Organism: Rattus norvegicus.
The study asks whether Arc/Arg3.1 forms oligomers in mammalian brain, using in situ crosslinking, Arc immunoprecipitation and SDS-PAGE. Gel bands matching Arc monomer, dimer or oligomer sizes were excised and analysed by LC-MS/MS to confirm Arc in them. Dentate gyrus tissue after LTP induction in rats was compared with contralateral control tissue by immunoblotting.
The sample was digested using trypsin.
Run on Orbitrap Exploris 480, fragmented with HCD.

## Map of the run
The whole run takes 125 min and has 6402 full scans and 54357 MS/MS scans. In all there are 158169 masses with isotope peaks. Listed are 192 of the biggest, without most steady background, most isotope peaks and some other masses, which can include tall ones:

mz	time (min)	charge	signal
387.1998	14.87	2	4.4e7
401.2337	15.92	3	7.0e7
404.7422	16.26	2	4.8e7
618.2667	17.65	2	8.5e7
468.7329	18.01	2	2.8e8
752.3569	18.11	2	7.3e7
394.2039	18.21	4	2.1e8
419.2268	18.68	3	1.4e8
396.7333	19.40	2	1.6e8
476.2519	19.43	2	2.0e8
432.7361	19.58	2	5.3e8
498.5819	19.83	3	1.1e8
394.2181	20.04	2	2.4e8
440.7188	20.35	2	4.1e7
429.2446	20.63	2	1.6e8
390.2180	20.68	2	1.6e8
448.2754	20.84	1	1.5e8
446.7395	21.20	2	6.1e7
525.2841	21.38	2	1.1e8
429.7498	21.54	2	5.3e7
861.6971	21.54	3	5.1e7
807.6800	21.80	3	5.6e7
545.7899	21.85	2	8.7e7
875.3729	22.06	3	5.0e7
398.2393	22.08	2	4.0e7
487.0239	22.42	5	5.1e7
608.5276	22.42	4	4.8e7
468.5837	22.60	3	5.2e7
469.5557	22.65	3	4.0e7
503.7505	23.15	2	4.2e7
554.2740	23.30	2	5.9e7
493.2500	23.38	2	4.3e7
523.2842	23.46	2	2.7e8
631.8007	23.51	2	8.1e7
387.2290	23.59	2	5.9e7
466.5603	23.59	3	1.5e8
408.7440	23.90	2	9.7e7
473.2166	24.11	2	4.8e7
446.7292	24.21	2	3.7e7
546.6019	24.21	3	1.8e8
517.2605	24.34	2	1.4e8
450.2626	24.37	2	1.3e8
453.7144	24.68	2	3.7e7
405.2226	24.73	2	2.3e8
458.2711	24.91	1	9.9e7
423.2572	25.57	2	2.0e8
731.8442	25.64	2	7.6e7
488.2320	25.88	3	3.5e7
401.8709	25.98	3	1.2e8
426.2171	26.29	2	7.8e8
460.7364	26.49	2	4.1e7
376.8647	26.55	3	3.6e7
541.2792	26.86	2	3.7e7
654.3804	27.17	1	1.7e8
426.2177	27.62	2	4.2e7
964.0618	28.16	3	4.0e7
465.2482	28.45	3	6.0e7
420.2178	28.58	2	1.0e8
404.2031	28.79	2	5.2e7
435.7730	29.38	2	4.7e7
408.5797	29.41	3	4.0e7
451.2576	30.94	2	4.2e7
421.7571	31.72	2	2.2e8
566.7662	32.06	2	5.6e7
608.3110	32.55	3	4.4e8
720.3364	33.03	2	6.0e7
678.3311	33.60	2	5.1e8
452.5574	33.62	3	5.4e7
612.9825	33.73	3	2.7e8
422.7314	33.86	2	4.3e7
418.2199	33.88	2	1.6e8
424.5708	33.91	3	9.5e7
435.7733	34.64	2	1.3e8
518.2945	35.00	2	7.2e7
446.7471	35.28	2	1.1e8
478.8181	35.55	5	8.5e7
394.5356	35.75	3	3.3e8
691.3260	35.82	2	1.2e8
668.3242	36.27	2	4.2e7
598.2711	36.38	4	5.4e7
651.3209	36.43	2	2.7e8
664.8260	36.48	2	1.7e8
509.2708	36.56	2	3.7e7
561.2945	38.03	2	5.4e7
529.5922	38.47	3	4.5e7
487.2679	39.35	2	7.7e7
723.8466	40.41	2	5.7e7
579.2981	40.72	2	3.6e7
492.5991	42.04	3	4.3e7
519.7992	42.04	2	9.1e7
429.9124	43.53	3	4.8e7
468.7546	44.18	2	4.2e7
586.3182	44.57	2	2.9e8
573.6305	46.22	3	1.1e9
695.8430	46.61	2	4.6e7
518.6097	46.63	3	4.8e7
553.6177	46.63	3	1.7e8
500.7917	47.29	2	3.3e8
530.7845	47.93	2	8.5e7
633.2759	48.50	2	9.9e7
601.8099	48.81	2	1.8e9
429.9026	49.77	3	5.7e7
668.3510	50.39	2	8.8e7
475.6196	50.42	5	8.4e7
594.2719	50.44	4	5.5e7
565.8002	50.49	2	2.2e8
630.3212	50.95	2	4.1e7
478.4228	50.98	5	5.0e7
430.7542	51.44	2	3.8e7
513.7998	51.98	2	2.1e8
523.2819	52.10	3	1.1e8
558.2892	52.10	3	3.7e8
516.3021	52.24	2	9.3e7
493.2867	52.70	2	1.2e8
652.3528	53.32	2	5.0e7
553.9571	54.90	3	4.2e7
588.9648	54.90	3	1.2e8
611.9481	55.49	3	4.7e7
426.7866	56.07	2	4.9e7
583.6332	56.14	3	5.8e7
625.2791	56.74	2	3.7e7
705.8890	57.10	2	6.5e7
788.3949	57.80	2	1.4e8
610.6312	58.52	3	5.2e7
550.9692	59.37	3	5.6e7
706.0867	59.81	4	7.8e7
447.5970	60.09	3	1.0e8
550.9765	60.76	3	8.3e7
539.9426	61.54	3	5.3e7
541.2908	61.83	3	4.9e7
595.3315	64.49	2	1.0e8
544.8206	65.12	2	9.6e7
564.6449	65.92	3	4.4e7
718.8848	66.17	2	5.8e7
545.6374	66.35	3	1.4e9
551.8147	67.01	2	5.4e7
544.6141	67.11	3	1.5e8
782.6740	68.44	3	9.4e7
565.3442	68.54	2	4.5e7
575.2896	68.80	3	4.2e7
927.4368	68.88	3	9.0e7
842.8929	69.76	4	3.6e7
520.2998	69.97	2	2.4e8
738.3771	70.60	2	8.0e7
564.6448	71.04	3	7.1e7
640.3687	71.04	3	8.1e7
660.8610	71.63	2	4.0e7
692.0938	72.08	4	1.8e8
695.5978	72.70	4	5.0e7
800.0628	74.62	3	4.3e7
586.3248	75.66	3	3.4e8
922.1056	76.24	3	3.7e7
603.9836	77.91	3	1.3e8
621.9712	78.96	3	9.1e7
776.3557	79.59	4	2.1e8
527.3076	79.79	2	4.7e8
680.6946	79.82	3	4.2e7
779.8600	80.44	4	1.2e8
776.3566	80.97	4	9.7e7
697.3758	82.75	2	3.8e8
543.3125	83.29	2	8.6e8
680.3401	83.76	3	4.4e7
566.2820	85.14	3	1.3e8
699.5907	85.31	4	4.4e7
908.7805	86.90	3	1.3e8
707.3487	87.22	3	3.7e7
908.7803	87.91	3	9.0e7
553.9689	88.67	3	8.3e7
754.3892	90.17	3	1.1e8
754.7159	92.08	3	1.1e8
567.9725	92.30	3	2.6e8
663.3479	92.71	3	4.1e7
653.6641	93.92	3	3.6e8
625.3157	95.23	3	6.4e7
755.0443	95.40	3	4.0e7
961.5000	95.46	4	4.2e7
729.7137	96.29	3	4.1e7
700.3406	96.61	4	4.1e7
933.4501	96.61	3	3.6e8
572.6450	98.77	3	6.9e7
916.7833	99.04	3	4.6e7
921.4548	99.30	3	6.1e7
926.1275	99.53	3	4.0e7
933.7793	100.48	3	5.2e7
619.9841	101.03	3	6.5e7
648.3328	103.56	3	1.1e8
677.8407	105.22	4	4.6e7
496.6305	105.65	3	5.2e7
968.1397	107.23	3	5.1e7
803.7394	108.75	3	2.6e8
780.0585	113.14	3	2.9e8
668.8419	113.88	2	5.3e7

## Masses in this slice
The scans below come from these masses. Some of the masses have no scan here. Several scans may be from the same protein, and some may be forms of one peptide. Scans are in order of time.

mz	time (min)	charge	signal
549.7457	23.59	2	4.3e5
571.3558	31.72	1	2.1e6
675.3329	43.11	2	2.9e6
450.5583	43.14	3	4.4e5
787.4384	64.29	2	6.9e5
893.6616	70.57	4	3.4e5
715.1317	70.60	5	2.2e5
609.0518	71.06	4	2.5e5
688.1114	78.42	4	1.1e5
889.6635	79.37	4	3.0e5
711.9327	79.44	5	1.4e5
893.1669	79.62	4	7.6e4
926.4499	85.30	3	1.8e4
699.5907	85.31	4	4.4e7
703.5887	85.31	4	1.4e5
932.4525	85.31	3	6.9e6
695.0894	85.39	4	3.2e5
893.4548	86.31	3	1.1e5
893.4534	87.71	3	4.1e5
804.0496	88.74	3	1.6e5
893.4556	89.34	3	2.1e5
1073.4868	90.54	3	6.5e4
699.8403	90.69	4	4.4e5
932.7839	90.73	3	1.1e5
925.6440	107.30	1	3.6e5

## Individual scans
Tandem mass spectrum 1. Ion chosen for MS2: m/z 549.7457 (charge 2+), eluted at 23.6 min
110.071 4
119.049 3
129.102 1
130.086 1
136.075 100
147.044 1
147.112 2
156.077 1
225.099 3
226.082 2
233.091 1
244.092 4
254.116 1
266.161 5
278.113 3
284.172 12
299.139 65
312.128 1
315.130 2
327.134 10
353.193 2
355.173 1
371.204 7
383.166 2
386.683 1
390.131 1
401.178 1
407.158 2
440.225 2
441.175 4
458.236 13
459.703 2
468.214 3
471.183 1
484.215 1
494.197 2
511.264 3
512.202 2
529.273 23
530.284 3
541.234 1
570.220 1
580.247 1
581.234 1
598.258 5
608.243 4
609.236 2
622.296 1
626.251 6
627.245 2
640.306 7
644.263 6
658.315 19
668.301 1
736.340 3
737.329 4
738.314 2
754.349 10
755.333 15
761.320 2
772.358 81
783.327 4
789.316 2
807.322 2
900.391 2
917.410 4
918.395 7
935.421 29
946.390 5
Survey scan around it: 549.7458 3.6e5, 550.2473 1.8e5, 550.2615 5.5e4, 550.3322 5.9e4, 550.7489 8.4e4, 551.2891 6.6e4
Candidate: YYNEASSHK
Confidence: 0.99
From: Tubulin beta-3 chain (Tubb3, Q4QRB4)
Matched peaks: Imm-H at 110.07, y1-H2O at 129.10, y1-NH3 at 130.09, Imm-Y at 136.08, y1 at 147.11, internal SH at 225.10, internal NE-H2O at 226.08, internal NE at 244.09, y2-H2O at 266.16, internal YN at 278.11, y2 at 284.17, a2 at 299.14, internal SSH at 312.13, internal NEA at 315.13, b2 at 327.13, y3-H2O at 353.19, y3 at 371.20, internal ASSH at 383.17, y7 2+ at 386.68, internal YNE at 407.16, y4-H2O at 440.23, b3 at 441.18, y4 at 458.24, y8-NH3 2+ at 459.70, y8 2+ at 468.21, y5-H2O at 511.26, y5 at 529.27, p-NH3 2+ at 541.23, b4 at 570.22, y6-H2O at 640.31, y6 at 658.32, y7-H2O at 754.35, y7-NH3 at 755.33, y7 at 772.36, y8-H2O at 917.41, y8-NH3 at 918.40, y8 at 935.42

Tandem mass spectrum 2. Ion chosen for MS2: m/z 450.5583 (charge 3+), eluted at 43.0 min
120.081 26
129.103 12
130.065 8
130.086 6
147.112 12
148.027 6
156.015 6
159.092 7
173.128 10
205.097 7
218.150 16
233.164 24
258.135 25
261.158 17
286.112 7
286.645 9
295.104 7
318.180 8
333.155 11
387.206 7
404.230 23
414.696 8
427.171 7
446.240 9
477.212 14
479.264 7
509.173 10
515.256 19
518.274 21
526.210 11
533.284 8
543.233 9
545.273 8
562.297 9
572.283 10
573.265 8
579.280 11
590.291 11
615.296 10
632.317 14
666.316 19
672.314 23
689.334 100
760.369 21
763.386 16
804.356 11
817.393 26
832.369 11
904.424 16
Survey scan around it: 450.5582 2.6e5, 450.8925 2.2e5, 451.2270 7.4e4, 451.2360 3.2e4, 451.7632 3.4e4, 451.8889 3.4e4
Candidate: IFGQSGAGNNWAK
Confidence: 0.99
From: Tubulin beta-3 chain (Tubb3, Q4QRB4)
Matched peaks: Imm-F at 120.08, y1-H2O at 129.10, y1-NH3 at 130.09, y1 at 147.11, Imm-W at 159.09, internal FG at 205.10, y2 at 218.15, a2 at 233.16, b2 at 261.16, internal GNN at 286.11, b3 at 318.18, internal FGQ at 333.16, y3-NH3 at 387.21, y3 at 404.23, b4 at 446.24, b5-H2O at 515.26, y4 at 518.27, a6 at 562.30, b6-H2O at 572.28, b6-NH3 at 573.27, b6 at 590.29, y5-NH3 at 615.30, y5 at 632.32, y6-NH3 at 672.31, y6 at 689.33, y7 at 760.37, y8 at 817.39, y9 at 904.42

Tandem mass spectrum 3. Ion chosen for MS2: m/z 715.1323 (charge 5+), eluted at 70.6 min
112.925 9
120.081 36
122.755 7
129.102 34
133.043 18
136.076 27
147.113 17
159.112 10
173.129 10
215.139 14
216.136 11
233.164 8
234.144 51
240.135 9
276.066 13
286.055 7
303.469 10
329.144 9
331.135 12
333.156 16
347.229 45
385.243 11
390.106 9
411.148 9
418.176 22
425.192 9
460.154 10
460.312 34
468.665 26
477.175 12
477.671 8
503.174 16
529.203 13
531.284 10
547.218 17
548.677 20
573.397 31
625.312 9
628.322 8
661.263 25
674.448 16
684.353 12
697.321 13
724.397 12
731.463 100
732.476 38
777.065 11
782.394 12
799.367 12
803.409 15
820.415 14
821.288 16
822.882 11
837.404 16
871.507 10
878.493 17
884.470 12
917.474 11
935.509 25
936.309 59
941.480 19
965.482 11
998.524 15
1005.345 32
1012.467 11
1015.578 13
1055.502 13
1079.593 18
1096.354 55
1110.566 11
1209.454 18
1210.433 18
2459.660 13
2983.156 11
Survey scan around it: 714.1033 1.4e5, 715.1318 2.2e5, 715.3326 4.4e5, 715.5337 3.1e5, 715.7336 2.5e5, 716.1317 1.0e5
Candidate: KEC(cam)ENC(cam)DC(cam)LQGFQLTHSLGGGTGSGM(ox)GTLLISK
Confidence: 0.99
From: Tubulin beta-3 chain (Tubb3, Q4QRB4)
Matched peaks: Imm-F at 120.08, y1-H2O at 129.10, Imm-C(cam) at 133.04, y1 at 147.11, internal LT at 215.14, y2-H2O at 216.14, y2 at 234.14, b2-H2O at 240.14, internal C(cam)D at 276.07, b5 2+ at 331.14, internal QGF at 333.16, y3 at 347.23, internal GTLL at 385.24, internal NC(cam)D at 390.11, b6 2+ at 411.15, b3 at 418.18, b7-NH3 2+ at 460.15, y4 at 460.31, b7 2+ at 468.67, b4-H2O at 529.20, y11-H2O 2+ at 531.28, b4 at 547.22, b8 2+ at 548.68, y5 at 573.40, b5 at 661.26, y6 at 674.45, y7 at 731.46, b6 at 821.29, y8 at 878.49, y9 at 935.51, b7 at 936.31, y11-CH4SO at 1015.58, y11 at 1079.59, b8 at 1096.35, b9 at 1209.45

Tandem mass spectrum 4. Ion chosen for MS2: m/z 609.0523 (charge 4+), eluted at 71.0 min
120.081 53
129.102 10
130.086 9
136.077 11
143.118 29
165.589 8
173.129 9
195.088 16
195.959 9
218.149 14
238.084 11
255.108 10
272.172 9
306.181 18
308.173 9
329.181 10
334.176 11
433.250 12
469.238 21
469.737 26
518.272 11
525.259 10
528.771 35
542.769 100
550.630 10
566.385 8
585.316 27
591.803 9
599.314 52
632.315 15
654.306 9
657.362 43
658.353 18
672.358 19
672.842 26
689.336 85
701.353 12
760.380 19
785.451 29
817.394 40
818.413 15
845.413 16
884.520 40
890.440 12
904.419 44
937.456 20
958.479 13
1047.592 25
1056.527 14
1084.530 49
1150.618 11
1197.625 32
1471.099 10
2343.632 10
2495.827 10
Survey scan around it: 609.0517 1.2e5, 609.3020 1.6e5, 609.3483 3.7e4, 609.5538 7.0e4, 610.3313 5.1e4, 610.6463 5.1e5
Compared with scan 2, this peptide measures about 1083.53 Da heavier. Shared peaks include that scan's y2, y4, y5, y6, y7, y8 and y9.
Candidate: GHLFRPDNFIFGQSGAGNNWAK
Confidence: 0.99
From: Tubulin beta-3 chain (Tubb3, Q4QRB4)
Matched peaks: Imm-F at 120.08, y1-H2O at 129.10, y1-NH3 at 130.09, b2 at 195.09, y2 at 218.15, b3 at 308.17, b8 2+ at 469.24, y4 at 518.27, b9 2+ at 542.77, b10 2+ at 599.31, y5 at 632.32, b11 2+ at 672.84, y6 at 689.34, b12 2+ at 701.35, y7 at 760.38, y8 at 817.39, y9 at 904.42, b8 at 937.46, b18 2+ at 958.48, b9 at 1084.53, b10 at 1197.63

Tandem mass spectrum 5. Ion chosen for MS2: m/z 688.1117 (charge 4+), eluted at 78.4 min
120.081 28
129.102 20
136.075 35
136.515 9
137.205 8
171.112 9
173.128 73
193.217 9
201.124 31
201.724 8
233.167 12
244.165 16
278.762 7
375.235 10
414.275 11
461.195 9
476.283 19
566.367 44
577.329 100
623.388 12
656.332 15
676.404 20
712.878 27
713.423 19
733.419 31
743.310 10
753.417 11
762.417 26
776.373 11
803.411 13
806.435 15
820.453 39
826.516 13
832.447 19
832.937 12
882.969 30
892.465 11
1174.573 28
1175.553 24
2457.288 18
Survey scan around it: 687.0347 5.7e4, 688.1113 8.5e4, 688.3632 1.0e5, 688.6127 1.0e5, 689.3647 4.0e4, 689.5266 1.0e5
Candidate: KLATPTYGDLNHLVSATM(ox)SGVTTSLR
Confidence: 0.90
From: Tubulin beta-3 chain (Tubb3, Q4QRB4)
Matched peaks: Imm-Y at 136.08, internal VT-CO at 173.13, internal VT at 201.12, y3 at 375.24, b4 at 414.28, y4 at 476.28, y5 at 577.33, b12 2+ at 656.33, y6 at 676.40, b13 2+ at 712.88, y7 at 733.42, b14-H2O 2+ at 753.42, b14 2+ at 762.42, y8 at 820.45, b8 at 832.45, b16-NH3 2+ at 832.94, b17-H2O 2+ at 882.97

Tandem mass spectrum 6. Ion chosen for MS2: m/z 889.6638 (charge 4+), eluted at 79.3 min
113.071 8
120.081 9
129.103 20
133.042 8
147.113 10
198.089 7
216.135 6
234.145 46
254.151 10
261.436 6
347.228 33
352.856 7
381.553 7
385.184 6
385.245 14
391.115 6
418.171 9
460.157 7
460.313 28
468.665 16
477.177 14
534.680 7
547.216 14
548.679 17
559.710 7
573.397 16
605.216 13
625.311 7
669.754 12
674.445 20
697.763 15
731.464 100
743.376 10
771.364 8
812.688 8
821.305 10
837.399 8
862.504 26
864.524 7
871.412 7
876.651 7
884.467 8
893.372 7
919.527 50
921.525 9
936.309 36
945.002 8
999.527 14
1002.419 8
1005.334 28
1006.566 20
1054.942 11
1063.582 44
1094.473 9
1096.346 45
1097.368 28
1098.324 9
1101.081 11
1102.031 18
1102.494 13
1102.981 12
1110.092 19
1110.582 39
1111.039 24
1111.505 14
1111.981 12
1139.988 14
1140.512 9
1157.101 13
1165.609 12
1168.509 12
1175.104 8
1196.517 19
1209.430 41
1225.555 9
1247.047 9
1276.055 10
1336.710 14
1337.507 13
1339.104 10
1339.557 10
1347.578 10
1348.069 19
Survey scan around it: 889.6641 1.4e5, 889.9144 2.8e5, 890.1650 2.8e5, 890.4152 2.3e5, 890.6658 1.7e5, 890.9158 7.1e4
Relative to scan 3, the neutral mass is about 16.00 Da lighter. Shared peaks include scan 3's b9, y1, y2, y3, y4, y5, y6 and y7. Moved by the same mass: that scan's y8 to 862.50, y9 to 919.53, y11 to 1063.58.
Candidate: KEC(cam)ENC(cam)DC(cam)LQGFQLTHSLGGGTGSGMGTLLISK
Confidence: 0.99
From: Tubulin beta-3 chain (Tubb3, Q4QRB4)
Matched peaks: Imm-F at 120.08, y1-H2O at 129.10, Imm-C(cam) at 133.04, y1 at 147.11, y2-H2O at 216.14, y2 at 234.15, y3 at 347.23, internal GTLL at 385.25, b3 at 418.17, b7-NH3 2+ at 460.16, y4 at 460.31, b7 2+ at 468.67, b4 at 547.22, b8 2+ at 548.68, y5 at 573.40, b9 2+ at 605.22, y6 at 674.45, b11 2+ at 697.76, y7 at 731.46, b6 at 821.31, y8 at 862.50, y9 at 919.53, b7 at 936.31, y21-NH3 2+ at 999.53, b16-NH3 2+ at 1002.42, y10 at 1006.57, y11 at 1063.58, b8 at 1096.35, y23-H2O 2+ at 1101.08, y23 2+ at 1110.09, y24-NH3 2+ at 1165.61, b21 2+ at 1196.52, b9 at 1209.43, b22 2+ at 1247.05, b10 at 1337.51, b25 2+ at 1347.58, b25 2+ M+1 at 1348.07

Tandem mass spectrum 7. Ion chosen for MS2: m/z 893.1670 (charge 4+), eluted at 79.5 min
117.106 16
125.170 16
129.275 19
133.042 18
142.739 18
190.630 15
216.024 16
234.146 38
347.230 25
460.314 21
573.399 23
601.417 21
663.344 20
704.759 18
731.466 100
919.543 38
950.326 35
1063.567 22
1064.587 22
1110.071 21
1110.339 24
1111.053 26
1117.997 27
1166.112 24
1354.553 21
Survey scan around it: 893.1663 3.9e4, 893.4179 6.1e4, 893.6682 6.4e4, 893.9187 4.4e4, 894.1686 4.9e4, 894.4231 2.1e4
Candidate: KEC(cam)ENC(cam)D(me)C(cam)LQGFQLTHSLGGGTGSGMGTLLISK
Confidence: 0.10
Alternative assignments: K(me)EC(cam)ENC(cam)DC(cam)LQGFQLTHSLGGGTGSGMGTLLISK 0.10; KEC(cam)E(me)NC(cam)DC(cam)LQGFQLTHSLGGGTGSGMGTLLISK 0.10; KE(me)C(cam)ENC(cam)DC(cam)LQGFQLTHSLGGGTGSGMGTLLISK 0.10
The site of the modification is ambiguous.
From: Tubulin beta-3 chain (Tubb3, Q4QRB4), if the peptide is right
Matched peaks for the leading candidate: Imm-C(cam) at 133.04, y2 at 234.15, y3 at 347.23, y4 at 460.31, y5 at 573.40, b11 2+ at 704.76, y7 at 731.47, y9 at 919.54, b7 at 950.33, y11 at 1063.57, y23 2+ at 1110.07, b18 2+ at 1118.00, b25 2+ at 1354.55

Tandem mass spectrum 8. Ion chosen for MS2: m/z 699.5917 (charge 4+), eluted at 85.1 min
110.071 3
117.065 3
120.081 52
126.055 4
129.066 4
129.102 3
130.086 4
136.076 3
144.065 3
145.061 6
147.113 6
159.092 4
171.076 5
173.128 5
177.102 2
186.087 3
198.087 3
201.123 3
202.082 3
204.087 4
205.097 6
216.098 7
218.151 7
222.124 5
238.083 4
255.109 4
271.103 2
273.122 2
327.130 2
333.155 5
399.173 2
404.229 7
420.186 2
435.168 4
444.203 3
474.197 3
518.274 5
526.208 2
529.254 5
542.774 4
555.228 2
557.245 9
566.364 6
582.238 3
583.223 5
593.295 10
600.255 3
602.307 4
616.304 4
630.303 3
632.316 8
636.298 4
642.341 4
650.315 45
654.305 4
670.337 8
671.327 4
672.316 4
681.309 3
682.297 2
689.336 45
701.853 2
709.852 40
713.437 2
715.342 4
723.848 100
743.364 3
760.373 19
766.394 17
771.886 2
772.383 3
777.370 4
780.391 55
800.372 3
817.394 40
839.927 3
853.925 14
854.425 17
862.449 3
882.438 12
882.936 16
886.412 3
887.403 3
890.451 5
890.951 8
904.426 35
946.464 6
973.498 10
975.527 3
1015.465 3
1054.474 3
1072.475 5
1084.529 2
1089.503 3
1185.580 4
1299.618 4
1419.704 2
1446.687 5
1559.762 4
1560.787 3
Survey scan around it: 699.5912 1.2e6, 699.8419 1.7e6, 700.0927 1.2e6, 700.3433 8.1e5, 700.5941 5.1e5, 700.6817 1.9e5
Against scan 4, the neutral mass is about 362.16 Da heavier. The peaks in common include scan 4's y2, y4, y5, y6, y7 and y9. Moved by the same mass, divided by the ion's charge: scan 4's b2 to 557.25 (b6 here), b3 to 670.34 (b7 here), b8 to 1299.62 (b12 here), b8 2+ to 650.32 (b12 2+ here), b9 to 1446.69 (b13 here).
Candidate: SGAFGHLFRPDNFIFGQSGAGNNWAK
Confidence: 0.99
From: Tubulin beta-3 chain (Tubb3, Q4QRB4)
Matched peaks: Imm-H at 110.07, a2 at 117.07, Imm-F at 120.08, internal GA at 129.07, y1-H2O at 129.10, y1-NH3 at 130.09, b2 at 145.06, y1 at 147.11, Imm-W at 159.09, internal FG-CO at 177.10, internal GQ at 186.09, b3-H2O at 198.09, y2-NH3 at 201.12, internal FG at 205.10, b3 at 216.10, y2 at 218.15, internal PDN at 327.13, internal FGQ at 333.16, y3 at 404.23, b5 at 420.19, y9-NH3 2+ at 444.20, internal PDNF at 474.20, y4 at 518.27, a6 at 529.25, b6 at 557.25, b11 2+ at 593.30, y5 at 632.32, b12 2+ at 650.32, b7 at 670.34, y6-NH3 at 672.32, y6 at 689.34, b13-NH3 2+ at 715.34, b13 2+ at 723.85, y7 at 760.37, b14 2+ at 780.39, y8-NH3 at 800.37, b8 at 817.39, b15 2+ at 853.93, b15 2+ M+1 at 854.43, b16 2+ at 882.44, b16 2+ M+1 at 882.94, y9-H2O at 886.41, y9-NH3 at 887.40, y9 at 904.43, b17 2+ at 946.46, b9 at 973.50, y10-NH3 at 1015.47, y11-NH3 at 1072.48, y11 at 1089.50, b11 at 1185.58, b12 at 1299.62, b13 at 1446.69, b14 at 1559.76

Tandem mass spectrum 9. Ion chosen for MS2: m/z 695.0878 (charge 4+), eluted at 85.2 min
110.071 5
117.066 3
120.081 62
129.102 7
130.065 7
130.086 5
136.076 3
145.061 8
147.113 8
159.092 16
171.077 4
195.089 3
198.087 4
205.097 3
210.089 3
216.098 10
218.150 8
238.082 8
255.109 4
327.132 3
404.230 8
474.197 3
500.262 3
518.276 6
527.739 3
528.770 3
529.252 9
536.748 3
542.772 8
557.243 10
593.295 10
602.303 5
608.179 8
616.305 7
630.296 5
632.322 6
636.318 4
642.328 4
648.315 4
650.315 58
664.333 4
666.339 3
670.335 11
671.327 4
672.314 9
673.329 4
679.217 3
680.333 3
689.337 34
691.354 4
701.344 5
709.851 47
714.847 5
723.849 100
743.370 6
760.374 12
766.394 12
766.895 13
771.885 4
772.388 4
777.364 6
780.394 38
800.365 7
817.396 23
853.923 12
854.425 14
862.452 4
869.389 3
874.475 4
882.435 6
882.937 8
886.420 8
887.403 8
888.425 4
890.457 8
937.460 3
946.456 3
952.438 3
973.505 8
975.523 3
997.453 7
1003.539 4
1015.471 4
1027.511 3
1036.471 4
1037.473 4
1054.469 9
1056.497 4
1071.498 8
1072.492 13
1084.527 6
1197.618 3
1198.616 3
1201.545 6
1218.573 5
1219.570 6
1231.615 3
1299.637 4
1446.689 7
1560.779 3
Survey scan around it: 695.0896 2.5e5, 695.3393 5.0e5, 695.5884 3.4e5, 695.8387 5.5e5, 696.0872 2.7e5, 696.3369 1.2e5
Compared with scan 8, this peptide measures about 18.02 Da lighter. Recurring here: scan 8's b17 2+, y1, y2, y3, y4, y5, y6 and y7. Moved by the same mass: that scan's y9 to 886.42, y11 to 1071.50.
Candidate: SGAFGHLFRPDNFIFGQS(-h2o)GAGNNWAK
Confidence: 0.90
From: Tubulin beta-3 chain (Tubb3, Q4QRB4)
Matched peaks: Imm-H at 110.07, a2 at 117.07, Imm-F at 120.08, y1-H2O at 129.10, y1-NH3 at 130.09, b2 at 145.06, y1 at 147.11, Imm-W at 159.09, internal GH at 195.09, b3-H2O at 198.09, internal FG at 205.10, b3 at 216.10, y2 at 218.15, internal GQS(-h2o) at 255.11, internal PDN at 327.13, y3 at 404.23, internal PDNF at 474.20, y4-H2O at 500.26, y4 at 518.28, y11-NH3 2+ at 527.74, a6 at 529.25, b6 at 557.24, b11 2+ at 593.30, y5 at 632.32, b12 2+ at 650.32, y13 2+ at 666.34, b7 at 670.34, y6-NH3 at 672.31, b19 3+ at 673.33, y6 at 689.34, b13-H2O 2+ at 714.85, b13 2+ at 723.85, y7 at 760.37, b14-NH3 2+ at 771.89, b14-NH3 2+ M+1 at 772.39, b14 2+ at 780.39, y8-NH3 at 800.37, b8 at 817.40, b15 2+ at 853.92, b15 2+ M+1 at 854.43, y9-NH3 at 869.39, b16 2+ at 882.44, b16 2+ M+1 at 882.94, y9 at 886.42, b17-H2O 2+ at 937.46, b17 2+ at 946.46, b9 at 973.51, y10-NH3 at 997.45, y11-NH3 at 1054.47, y11 at 1071.50, y12-NH3 at 1201.55, y12 at 1218.57, y12 M+1 at 1219.57, b12 at 1299.64, b13 at 1446.69

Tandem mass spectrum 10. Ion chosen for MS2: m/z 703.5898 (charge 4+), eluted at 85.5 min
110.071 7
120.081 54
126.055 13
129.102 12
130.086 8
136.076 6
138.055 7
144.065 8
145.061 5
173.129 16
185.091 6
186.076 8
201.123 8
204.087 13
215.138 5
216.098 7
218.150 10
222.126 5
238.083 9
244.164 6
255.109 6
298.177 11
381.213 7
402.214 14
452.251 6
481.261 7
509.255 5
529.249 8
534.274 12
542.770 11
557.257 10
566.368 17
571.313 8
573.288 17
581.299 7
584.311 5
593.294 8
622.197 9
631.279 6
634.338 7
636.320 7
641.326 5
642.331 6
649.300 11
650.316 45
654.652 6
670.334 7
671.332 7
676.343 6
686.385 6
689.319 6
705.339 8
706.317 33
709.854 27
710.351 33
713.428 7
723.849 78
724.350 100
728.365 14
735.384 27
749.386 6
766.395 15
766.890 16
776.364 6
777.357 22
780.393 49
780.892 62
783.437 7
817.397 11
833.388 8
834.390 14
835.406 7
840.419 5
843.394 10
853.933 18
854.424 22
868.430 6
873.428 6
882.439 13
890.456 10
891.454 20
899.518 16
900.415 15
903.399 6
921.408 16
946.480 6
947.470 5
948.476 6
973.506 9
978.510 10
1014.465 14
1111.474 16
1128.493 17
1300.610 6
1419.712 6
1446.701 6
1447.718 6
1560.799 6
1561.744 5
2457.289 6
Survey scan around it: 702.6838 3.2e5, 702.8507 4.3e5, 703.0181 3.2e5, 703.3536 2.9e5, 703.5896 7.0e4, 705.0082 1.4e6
Compared with scan 8, this peptide measures about 15.99 Da heavier. Recurring here: scan 8's b12 2+, b13, b13 2+, b14 2+, b15 2+, b16 2+, b17 2+ and y2. Shifted by that mass: scan 8's y4 to 534.27, y6 to 705.34, y7 to 776.36.
Candidate: SGAFGHLFRPDNFIFGQSGAGNNW(ox)AK
Confidence: 0.75
From: Tubulin beta-3 chain (Tubb3, Q4QRB4), if the peptide is right
Matched peaks: Imm-H at 110.07, Imm-F at 120.08, y1-H2O at 129.10, y1-NH3 at 130.09, b2 at 145.06, y2-NH3 at 201.12, b3 at 216.10, y2 at 218.15, y3-H2O at 402.21, a6 at 529.25, y4 at 534.27, b6 at 557.26, b11 2+ at 593.29, y5-NH3 at 631.28, b12 2+ at 650.32, b7 at 670.33, y6 at 705.34, b13 2+ at 723.85, b13 2+ M+1 at 724.35, y7 at 776.36, b14 2+ at 780.39, b14 2+ M+1 at 780.89, b8 at 817.40, y8 at 833.39, b15 2+ at 853.93, b16-H2O 2+ at 873.43, b16 2+ at 882.44, y9-NH3 at 903.40, b17 2+ at 946.48, b9 at 973.51, b13 at 1446.70

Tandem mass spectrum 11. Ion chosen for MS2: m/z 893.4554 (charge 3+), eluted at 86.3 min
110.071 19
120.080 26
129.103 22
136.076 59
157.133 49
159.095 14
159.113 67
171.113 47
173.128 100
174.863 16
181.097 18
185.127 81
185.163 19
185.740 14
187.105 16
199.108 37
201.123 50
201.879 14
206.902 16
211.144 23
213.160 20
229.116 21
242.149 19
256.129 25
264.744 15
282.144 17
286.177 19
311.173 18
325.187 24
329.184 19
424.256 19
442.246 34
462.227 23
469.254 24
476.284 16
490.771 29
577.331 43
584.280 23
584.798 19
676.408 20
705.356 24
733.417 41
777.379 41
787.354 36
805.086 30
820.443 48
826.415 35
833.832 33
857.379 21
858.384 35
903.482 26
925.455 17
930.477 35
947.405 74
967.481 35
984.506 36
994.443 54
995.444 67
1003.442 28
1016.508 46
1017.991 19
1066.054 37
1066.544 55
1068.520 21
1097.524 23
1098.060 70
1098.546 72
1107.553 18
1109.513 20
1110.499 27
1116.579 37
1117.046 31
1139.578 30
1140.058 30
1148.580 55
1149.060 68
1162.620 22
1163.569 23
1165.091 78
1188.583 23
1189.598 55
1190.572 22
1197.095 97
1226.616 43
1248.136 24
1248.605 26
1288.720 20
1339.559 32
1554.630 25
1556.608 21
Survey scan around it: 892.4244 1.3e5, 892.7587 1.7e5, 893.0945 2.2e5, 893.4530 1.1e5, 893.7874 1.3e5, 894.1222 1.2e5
Against scan 5, this peptide measures about 71.07 Da lighter. Recurring here: that scan's y4, y5, y6, y7 and y8.
Candidate: LATPTYGDLNH(cam)LVSATM(ox)SGVTTSLR
Confidence: 0.60
Alternative assignments: LATPTYGD(cam)LNHLVSATM(ox)SGVTTSLR 0.10
The site of the modification is ambiguous.
From: Tubulin beta-3 chain (Tubb3, Q4QRB4), if the peptide is right
Matched peaks for the leading candidate: Imm-H at 110.07, Imm-Y at 136.08, a2 at 157.13, b2 at 185.13, b3 at 286.18, y4 at 476.28, y5 at 577.33, y6 at 676.41, y7 at 733.42, y8 at 820.44, y17 2+ at 930.48, y9 at 967.48, y19-CH4SO 2+ at 984.51, y19 2+ at 1016.51, y10 at 1068.52, y20 2+ at 1098.06, y11 at 1139.58, y21-NH3 2+ at 1140.06, y21 2+ at 1148.58, y22-CH4SO 2+ at 1165.09, y22-NH3 2+ at 1188.58, y22 2+ at 1197.10, y12 at 1226.62

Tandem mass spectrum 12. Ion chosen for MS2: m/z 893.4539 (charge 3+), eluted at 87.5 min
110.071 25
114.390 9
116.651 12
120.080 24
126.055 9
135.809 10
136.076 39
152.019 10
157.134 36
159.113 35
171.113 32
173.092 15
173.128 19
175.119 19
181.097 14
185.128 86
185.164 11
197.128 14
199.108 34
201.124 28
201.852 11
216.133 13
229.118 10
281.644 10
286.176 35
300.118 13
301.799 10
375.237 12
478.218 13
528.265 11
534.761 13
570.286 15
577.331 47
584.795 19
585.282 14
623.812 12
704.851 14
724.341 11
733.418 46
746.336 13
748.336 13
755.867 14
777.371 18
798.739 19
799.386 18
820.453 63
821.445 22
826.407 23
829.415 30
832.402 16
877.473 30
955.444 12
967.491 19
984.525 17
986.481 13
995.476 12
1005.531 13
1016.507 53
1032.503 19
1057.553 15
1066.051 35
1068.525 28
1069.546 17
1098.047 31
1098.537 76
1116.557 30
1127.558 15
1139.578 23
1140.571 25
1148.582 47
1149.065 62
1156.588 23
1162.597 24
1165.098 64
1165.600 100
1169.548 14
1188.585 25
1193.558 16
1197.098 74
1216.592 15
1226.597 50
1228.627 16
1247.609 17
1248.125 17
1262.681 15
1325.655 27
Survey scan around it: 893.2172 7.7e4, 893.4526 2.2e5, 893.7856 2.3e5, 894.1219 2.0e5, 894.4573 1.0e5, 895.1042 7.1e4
Candidate: LATPTYGDLNH(cam)LVSATM(ox)SGVTTSLR
Confidence: 0.45
Alternative assignments: LATPTYGD(cam)LNHLVSATM(ox)SGVTTSLR 0.25
The site of the modification is ambiguous.
From: Tubulin beta-3 chain (Tubb3, Q4QRB4), if the peptide is right
Matched peaks for the leading candidate: Imm-H at 110.07, Imm-Y at 136.08, a2 at 157.13, y1 at 175.12, b2 at 185.13, b3 at 286.18, y3 at 375.24, y10 2+ at 534.76, y11 2+ at 570.29, y5 at 577.33, y7 at 733.42, y8 at 820.45, y9 at 967.49, y19 2+ at 1016.51, y10 at 1068.53, y20 2+ at 1098.05, y11 at 1139.58, y21 2+ at 1148.58, y22-CH4SO 2+ at 1165.10, y22-CH4SO 2+ M+1 at 1165.60, y22-NH3 2+ at 1188.59, y22 2+ at 1197.10, y12 at 1226.60, y23 2+ at 1247.61, y13 at 1325.66

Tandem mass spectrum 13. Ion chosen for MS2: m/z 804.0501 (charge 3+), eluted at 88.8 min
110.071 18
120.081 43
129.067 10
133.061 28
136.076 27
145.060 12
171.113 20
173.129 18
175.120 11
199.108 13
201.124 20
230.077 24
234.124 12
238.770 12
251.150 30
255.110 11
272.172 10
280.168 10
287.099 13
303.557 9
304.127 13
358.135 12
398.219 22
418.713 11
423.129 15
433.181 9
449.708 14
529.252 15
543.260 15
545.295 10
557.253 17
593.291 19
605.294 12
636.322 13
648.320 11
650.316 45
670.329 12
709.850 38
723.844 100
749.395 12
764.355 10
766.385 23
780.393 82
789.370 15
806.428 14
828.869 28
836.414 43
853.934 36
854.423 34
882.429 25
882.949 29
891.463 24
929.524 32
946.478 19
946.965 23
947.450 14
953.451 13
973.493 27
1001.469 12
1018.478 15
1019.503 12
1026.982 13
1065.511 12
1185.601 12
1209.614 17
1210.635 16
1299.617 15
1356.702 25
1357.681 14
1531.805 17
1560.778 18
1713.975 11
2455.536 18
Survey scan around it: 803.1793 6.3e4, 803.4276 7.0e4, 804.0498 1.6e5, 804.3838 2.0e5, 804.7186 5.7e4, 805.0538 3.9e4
Against scan 8, the neutral mass is about 385.21 Da lighter. Recurring here: scan 8's b11 2+, b12, b12 2+, b13 2+, b14 2+, b15 2+, b16 2+ and b17 2+. Shifted by that mass: scan 8's y4 to 133.06 (y1 here), y6 to 304.13 (y3 here).
Candidate: SGAFGHLFRPDNFIFGQSGAGNN
Confidence: 0.99
From: Tubulin beta-3 chain (Tubb3, Q4QRB4)
Matched peaks: Imm-H at 110.07, Imm-F at 120.08, y1 at 133.06, b2 at 145.06, y2-NH3 at 230.08, y3-NH3 at 287.10, y3 at 304.13, y4-NH3 at 358.14, internal HLF at 398.22, a6 at 529.25, b6 at 557.25, b11 2+ at 593.29, b12 2+ at 650.32, b7 at 670.33, b13 2+ at 723.84, b14 2+ at 780.39, b15 2+ at 853.93, b16 2+ at 882.43, b17 2+ at 946.48, b9 at 973.49, b19 2+ at 1018.48, b11 at 1185.60, b12 at 1299.62

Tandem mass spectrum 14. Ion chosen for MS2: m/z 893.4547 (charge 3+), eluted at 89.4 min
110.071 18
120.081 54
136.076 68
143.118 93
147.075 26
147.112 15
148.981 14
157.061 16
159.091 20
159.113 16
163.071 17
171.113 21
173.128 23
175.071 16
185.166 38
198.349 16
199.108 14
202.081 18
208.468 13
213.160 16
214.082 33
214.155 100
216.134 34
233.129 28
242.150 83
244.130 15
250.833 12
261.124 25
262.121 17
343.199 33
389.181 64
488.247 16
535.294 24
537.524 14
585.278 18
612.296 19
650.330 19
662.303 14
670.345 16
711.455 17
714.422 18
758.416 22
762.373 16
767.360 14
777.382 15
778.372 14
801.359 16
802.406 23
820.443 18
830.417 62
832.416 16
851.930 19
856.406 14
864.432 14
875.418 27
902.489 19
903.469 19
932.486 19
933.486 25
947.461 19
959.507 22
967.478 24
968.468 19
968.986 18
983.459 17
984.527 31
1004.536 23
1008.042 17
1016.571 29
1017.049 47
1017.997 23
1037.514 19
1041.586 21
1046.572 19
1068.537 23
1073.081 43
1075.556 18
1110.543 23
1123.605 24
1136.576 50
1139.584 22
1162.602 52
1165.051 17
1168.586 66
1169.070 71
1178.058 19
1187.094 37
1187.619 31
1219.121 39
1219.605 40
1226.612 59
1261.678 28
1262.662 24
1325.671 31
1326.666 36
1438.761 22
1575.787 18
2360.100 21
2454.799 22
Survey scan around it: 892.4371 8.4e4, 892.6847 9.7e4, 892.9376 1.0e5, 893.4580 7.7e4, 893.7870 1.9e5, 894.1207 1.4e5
Candidate: (cam)-LATPTYGDLNHLVSATM(ox)SGVTTSLR
Confidence: 0.90
From: Tubulin beta-3 chain (Tubb3, Q4QRB4)
Matched peaks: Imm-H at 110.07, Imm-Y at 136.08, a1 at 143.12, b1 at 171.11, a2 at 214.16, b2 at 242.15, internal SGV at 244.13, b3 at 343.20, b11-NH3 2+ at 612.30, y8 at 820.44, y18 2+ at 959.51, y9 at 967.48, y10-CH4SO at 1004.54, y10 at 1068.54, y11 at 1139.58, y12-CH4SO at 1162.60, y22 2+ at 1168.59, b23-H2O 2+ at 1187.09, y23 2+ at 1219.12, y12 at 1226.61, y13-CH4SO at 1261.68, y13 at 1325.67, y13 M+1 at 1326.67, y14 at 1438.76, y15 at 1575.79

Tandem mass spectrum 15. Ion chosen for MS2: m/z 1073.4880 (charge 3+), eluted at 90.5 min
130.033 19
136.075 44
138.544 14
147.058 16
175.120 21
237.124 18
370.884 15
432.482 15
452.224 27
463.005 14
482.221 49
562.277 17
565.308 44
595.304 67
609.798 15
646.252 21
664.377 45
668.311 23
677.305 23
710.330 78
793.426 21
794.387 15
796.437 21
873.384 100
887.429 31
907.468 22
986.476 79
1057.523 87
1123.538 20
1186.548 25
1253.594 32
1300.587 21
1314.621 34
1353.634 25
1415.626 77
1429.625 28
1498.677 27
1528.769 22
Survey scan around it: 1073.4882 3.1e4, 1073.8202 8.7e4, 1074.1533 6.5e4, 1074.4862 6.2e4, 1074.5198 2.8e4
Candidate: SIHQLVENTDETYC(cam)IDNEALYDIC(cam)FR
Confidence: 0.90
From: Tubulin beta-3 chain (Tubb3, Q4QRB4)
Matched peaks: Imm-Y at 136.08, y1 at 175.12, y3 at 482.22, y4 at 595.30, y5 at 710.33, y6 at 873.38, y7 at 986.48, y8 at 1057.52, y9 at 1186.55, y10 at 1300.59, y11 at 1415.63

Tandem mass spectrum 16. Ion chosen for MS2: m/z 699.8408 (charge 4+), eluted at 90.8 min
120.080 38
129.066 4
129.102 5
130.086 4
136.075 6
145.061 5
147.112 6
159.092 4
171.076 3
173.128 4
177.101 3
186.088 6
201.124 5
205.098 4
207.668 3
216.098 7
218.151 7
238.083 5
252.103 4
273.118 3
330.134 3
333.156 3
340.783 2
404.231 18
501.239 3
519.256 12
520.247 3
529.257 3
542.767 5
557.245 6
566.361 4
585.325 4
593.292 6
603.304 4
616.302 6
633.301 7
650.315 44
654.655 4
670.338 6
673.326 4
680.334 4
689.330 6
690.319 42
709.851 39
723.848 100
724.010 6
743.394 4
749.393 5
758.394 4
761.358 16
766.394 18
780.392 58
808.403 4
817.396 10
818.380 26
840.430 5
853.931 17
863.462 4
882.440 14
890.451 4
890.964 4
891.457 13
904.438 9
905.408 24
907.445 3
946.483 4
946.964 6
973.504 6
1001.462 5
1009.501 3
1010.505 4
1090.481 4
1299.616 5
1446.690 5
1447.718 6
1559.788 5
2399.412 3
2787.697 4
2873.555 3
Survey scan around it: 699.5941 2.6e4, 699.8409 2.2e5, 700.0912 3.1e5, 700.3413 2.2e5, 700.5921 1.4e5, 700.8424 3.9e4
Compared with scan 8, the neutral mass is about 1.00 Da heavier. Shared peaks include that scan's b14, b14 2+, b15 2+, b16 2+, b17 2+, y1, y2 and y3. Shifted by that mass: scan 8's y5 to 633.30, y6 to 690.32, y7 to 761.36, y9 to 905.41, y11 to 1090.48.
Candidate: SGAFGHLFRPDNFIFGQSGAGNN(deam)WAK
Confidence: 0.95
Alternative assignments: SGAFGHLFRPDNFIFGQSGAGN(deam)NWAK 0.05
The site of the modification is ambiguous.
From: Tubulin beta-3 chain (Tubb3, Q4QRB4)
Matched peaks for the leading candidate: Imm-F at 120.08, internal GA at 129.07, y1-H2O at 129.10, y1-NH3 at 130.09, b2 at 145.06, y1 at 147.11, Imm-W at 159.09, internal FG-CO at 177.10, internal GQ at 186.09, y2-NH3 at 201.12, internal FG at 205.10, b3 at 216.10, y2 at 218.15, internal GQS at 273.12, internal FGQ at 333.16, y3 at 404.23, y4 at 519.26, b6 at 557.25, b11 2+ at 593.29, y5 at 633.30, b12 2+ at 650.32, b7 at 670.34, y6 at 690.32, b13 2+ at 723.85, y7 at 761.36, b14 2+ at 780.39, b8 at 817.40, y8 at 818.38, b15 2+ at 853.93, b16 2+ at 882.44, y9 at 905.41, b17 2+ at 946.48, b9 at 973.50, b19-H2O 2+ at 1009.50, y11 at 1090.48, b12 at 1299.62, b13 at 1446.69, b14 at 1559.79

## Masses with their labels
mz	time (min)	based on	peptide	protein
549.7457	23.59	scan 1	YYNEASSHK	Tubb3
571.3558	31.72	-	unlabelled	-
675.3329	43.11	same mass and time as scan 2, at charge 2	IFGQSGAGNNWAK	Tubb3
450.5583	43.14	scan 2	IFGQSGAGNNWAK	Tubb3
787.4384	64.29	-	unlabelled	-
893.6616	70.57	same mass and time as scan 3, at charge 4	KEC(cam)ENC(cam)DC(cam)LQGFQLTHSLGGGTGSGM(ox)GTLLISK	Tubb3
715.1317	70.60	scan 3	KEC(cam)ENC(cam)DC(cam)LQGFQLTHSLGGGTGSGM(ox)GTLLISK	Tubb3
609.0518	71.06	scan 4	GHLFRPDNFIFGQSGAGNNWAK	Tubb3
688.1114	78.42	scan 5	KLATPTYGDLNHLVSATM(ox)SGVTTSLR	Tubb3
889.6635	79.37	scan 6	KEC(cam)ENC(cam)DC(cam)LQGFQLTHSLGGGTGSGMGTLLISK	Tubb3
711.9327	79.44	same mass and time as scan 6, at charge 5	KEC(cam)ENC(cam)DC(cam)LQGFQLTHSLGGGTGSGMGTLLISK	Tubb3
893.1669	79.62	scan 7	KEC(cam)ENC(cam)D(me)C(cam)LQGFQLTHSLGGGTGSGMGTLLISK (only a guess)	Tubb3, if the peptide is right
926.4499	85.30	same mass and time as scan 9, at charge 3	SGAFGHLFRPDNFIFGQS(-h2o)GAGNNWAK	Tubb3
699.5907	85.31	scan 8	SGAFGHLFRPDNFIFGQSGAGNNWAK	Tubb3
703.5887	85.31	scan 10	SGAFGHLFRPDNFIFGQSGAGNNW(ox)AK (uncertain)	Tubb3, if the peptide is right
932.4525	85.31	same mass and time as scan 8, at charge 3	SGAFGHLFRPDNFIFGQSGAGNNWAK	Tubb3
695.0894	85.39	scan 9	SGAFGHLFRPDNFIFGQS(-h2o)GAGNNWAK	Tubb3
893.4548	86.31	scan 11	LATPTYGDLNH(cam)LVSATM(ox)SGVTTSLR (uncertain)	Tubb3, if the peptide is right
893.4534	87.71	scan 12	LATPTYGDLNH(cam)LVSATM(ox)SGVTTSLR (only a guess)	Tubb3, if the peptide is right
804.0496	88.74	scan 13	SGAFGHLFRPDNFIFGQSGAGNN	Tubb3
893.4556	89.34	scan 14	(cam)-LATPTYGDLNHLVSATM(ox)SGVTTSLR	Tubb3
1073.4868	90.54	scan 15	SIHQLVENTDETYC(cam)IDNEALYDIC(cam)FR	Tubb3
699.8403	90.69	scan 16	SGAFGHLFRPDNFIFGQSGAGNN(deam)WAK (site uncertain)	Tubb3
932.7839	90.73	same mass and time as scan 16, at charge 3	SGAFGHLFRPDNFIFGQSGAGNN(deam)WAK (site uncertain)	Tubb3
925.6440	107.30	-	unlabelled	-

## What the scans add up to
- Scans 1, 2, 3, 4, 5, 6, 8, 9, 13, 14, 15 and 16: 9 peptides of Tubulin beta-3 chain (Tubb3, Q4QRB4). These scans cover residues 50-58, 78-103, 122-154, 188-213 and 216-241 of its 450 residues. Scans 7, 10, 11 and 12 may belong here too.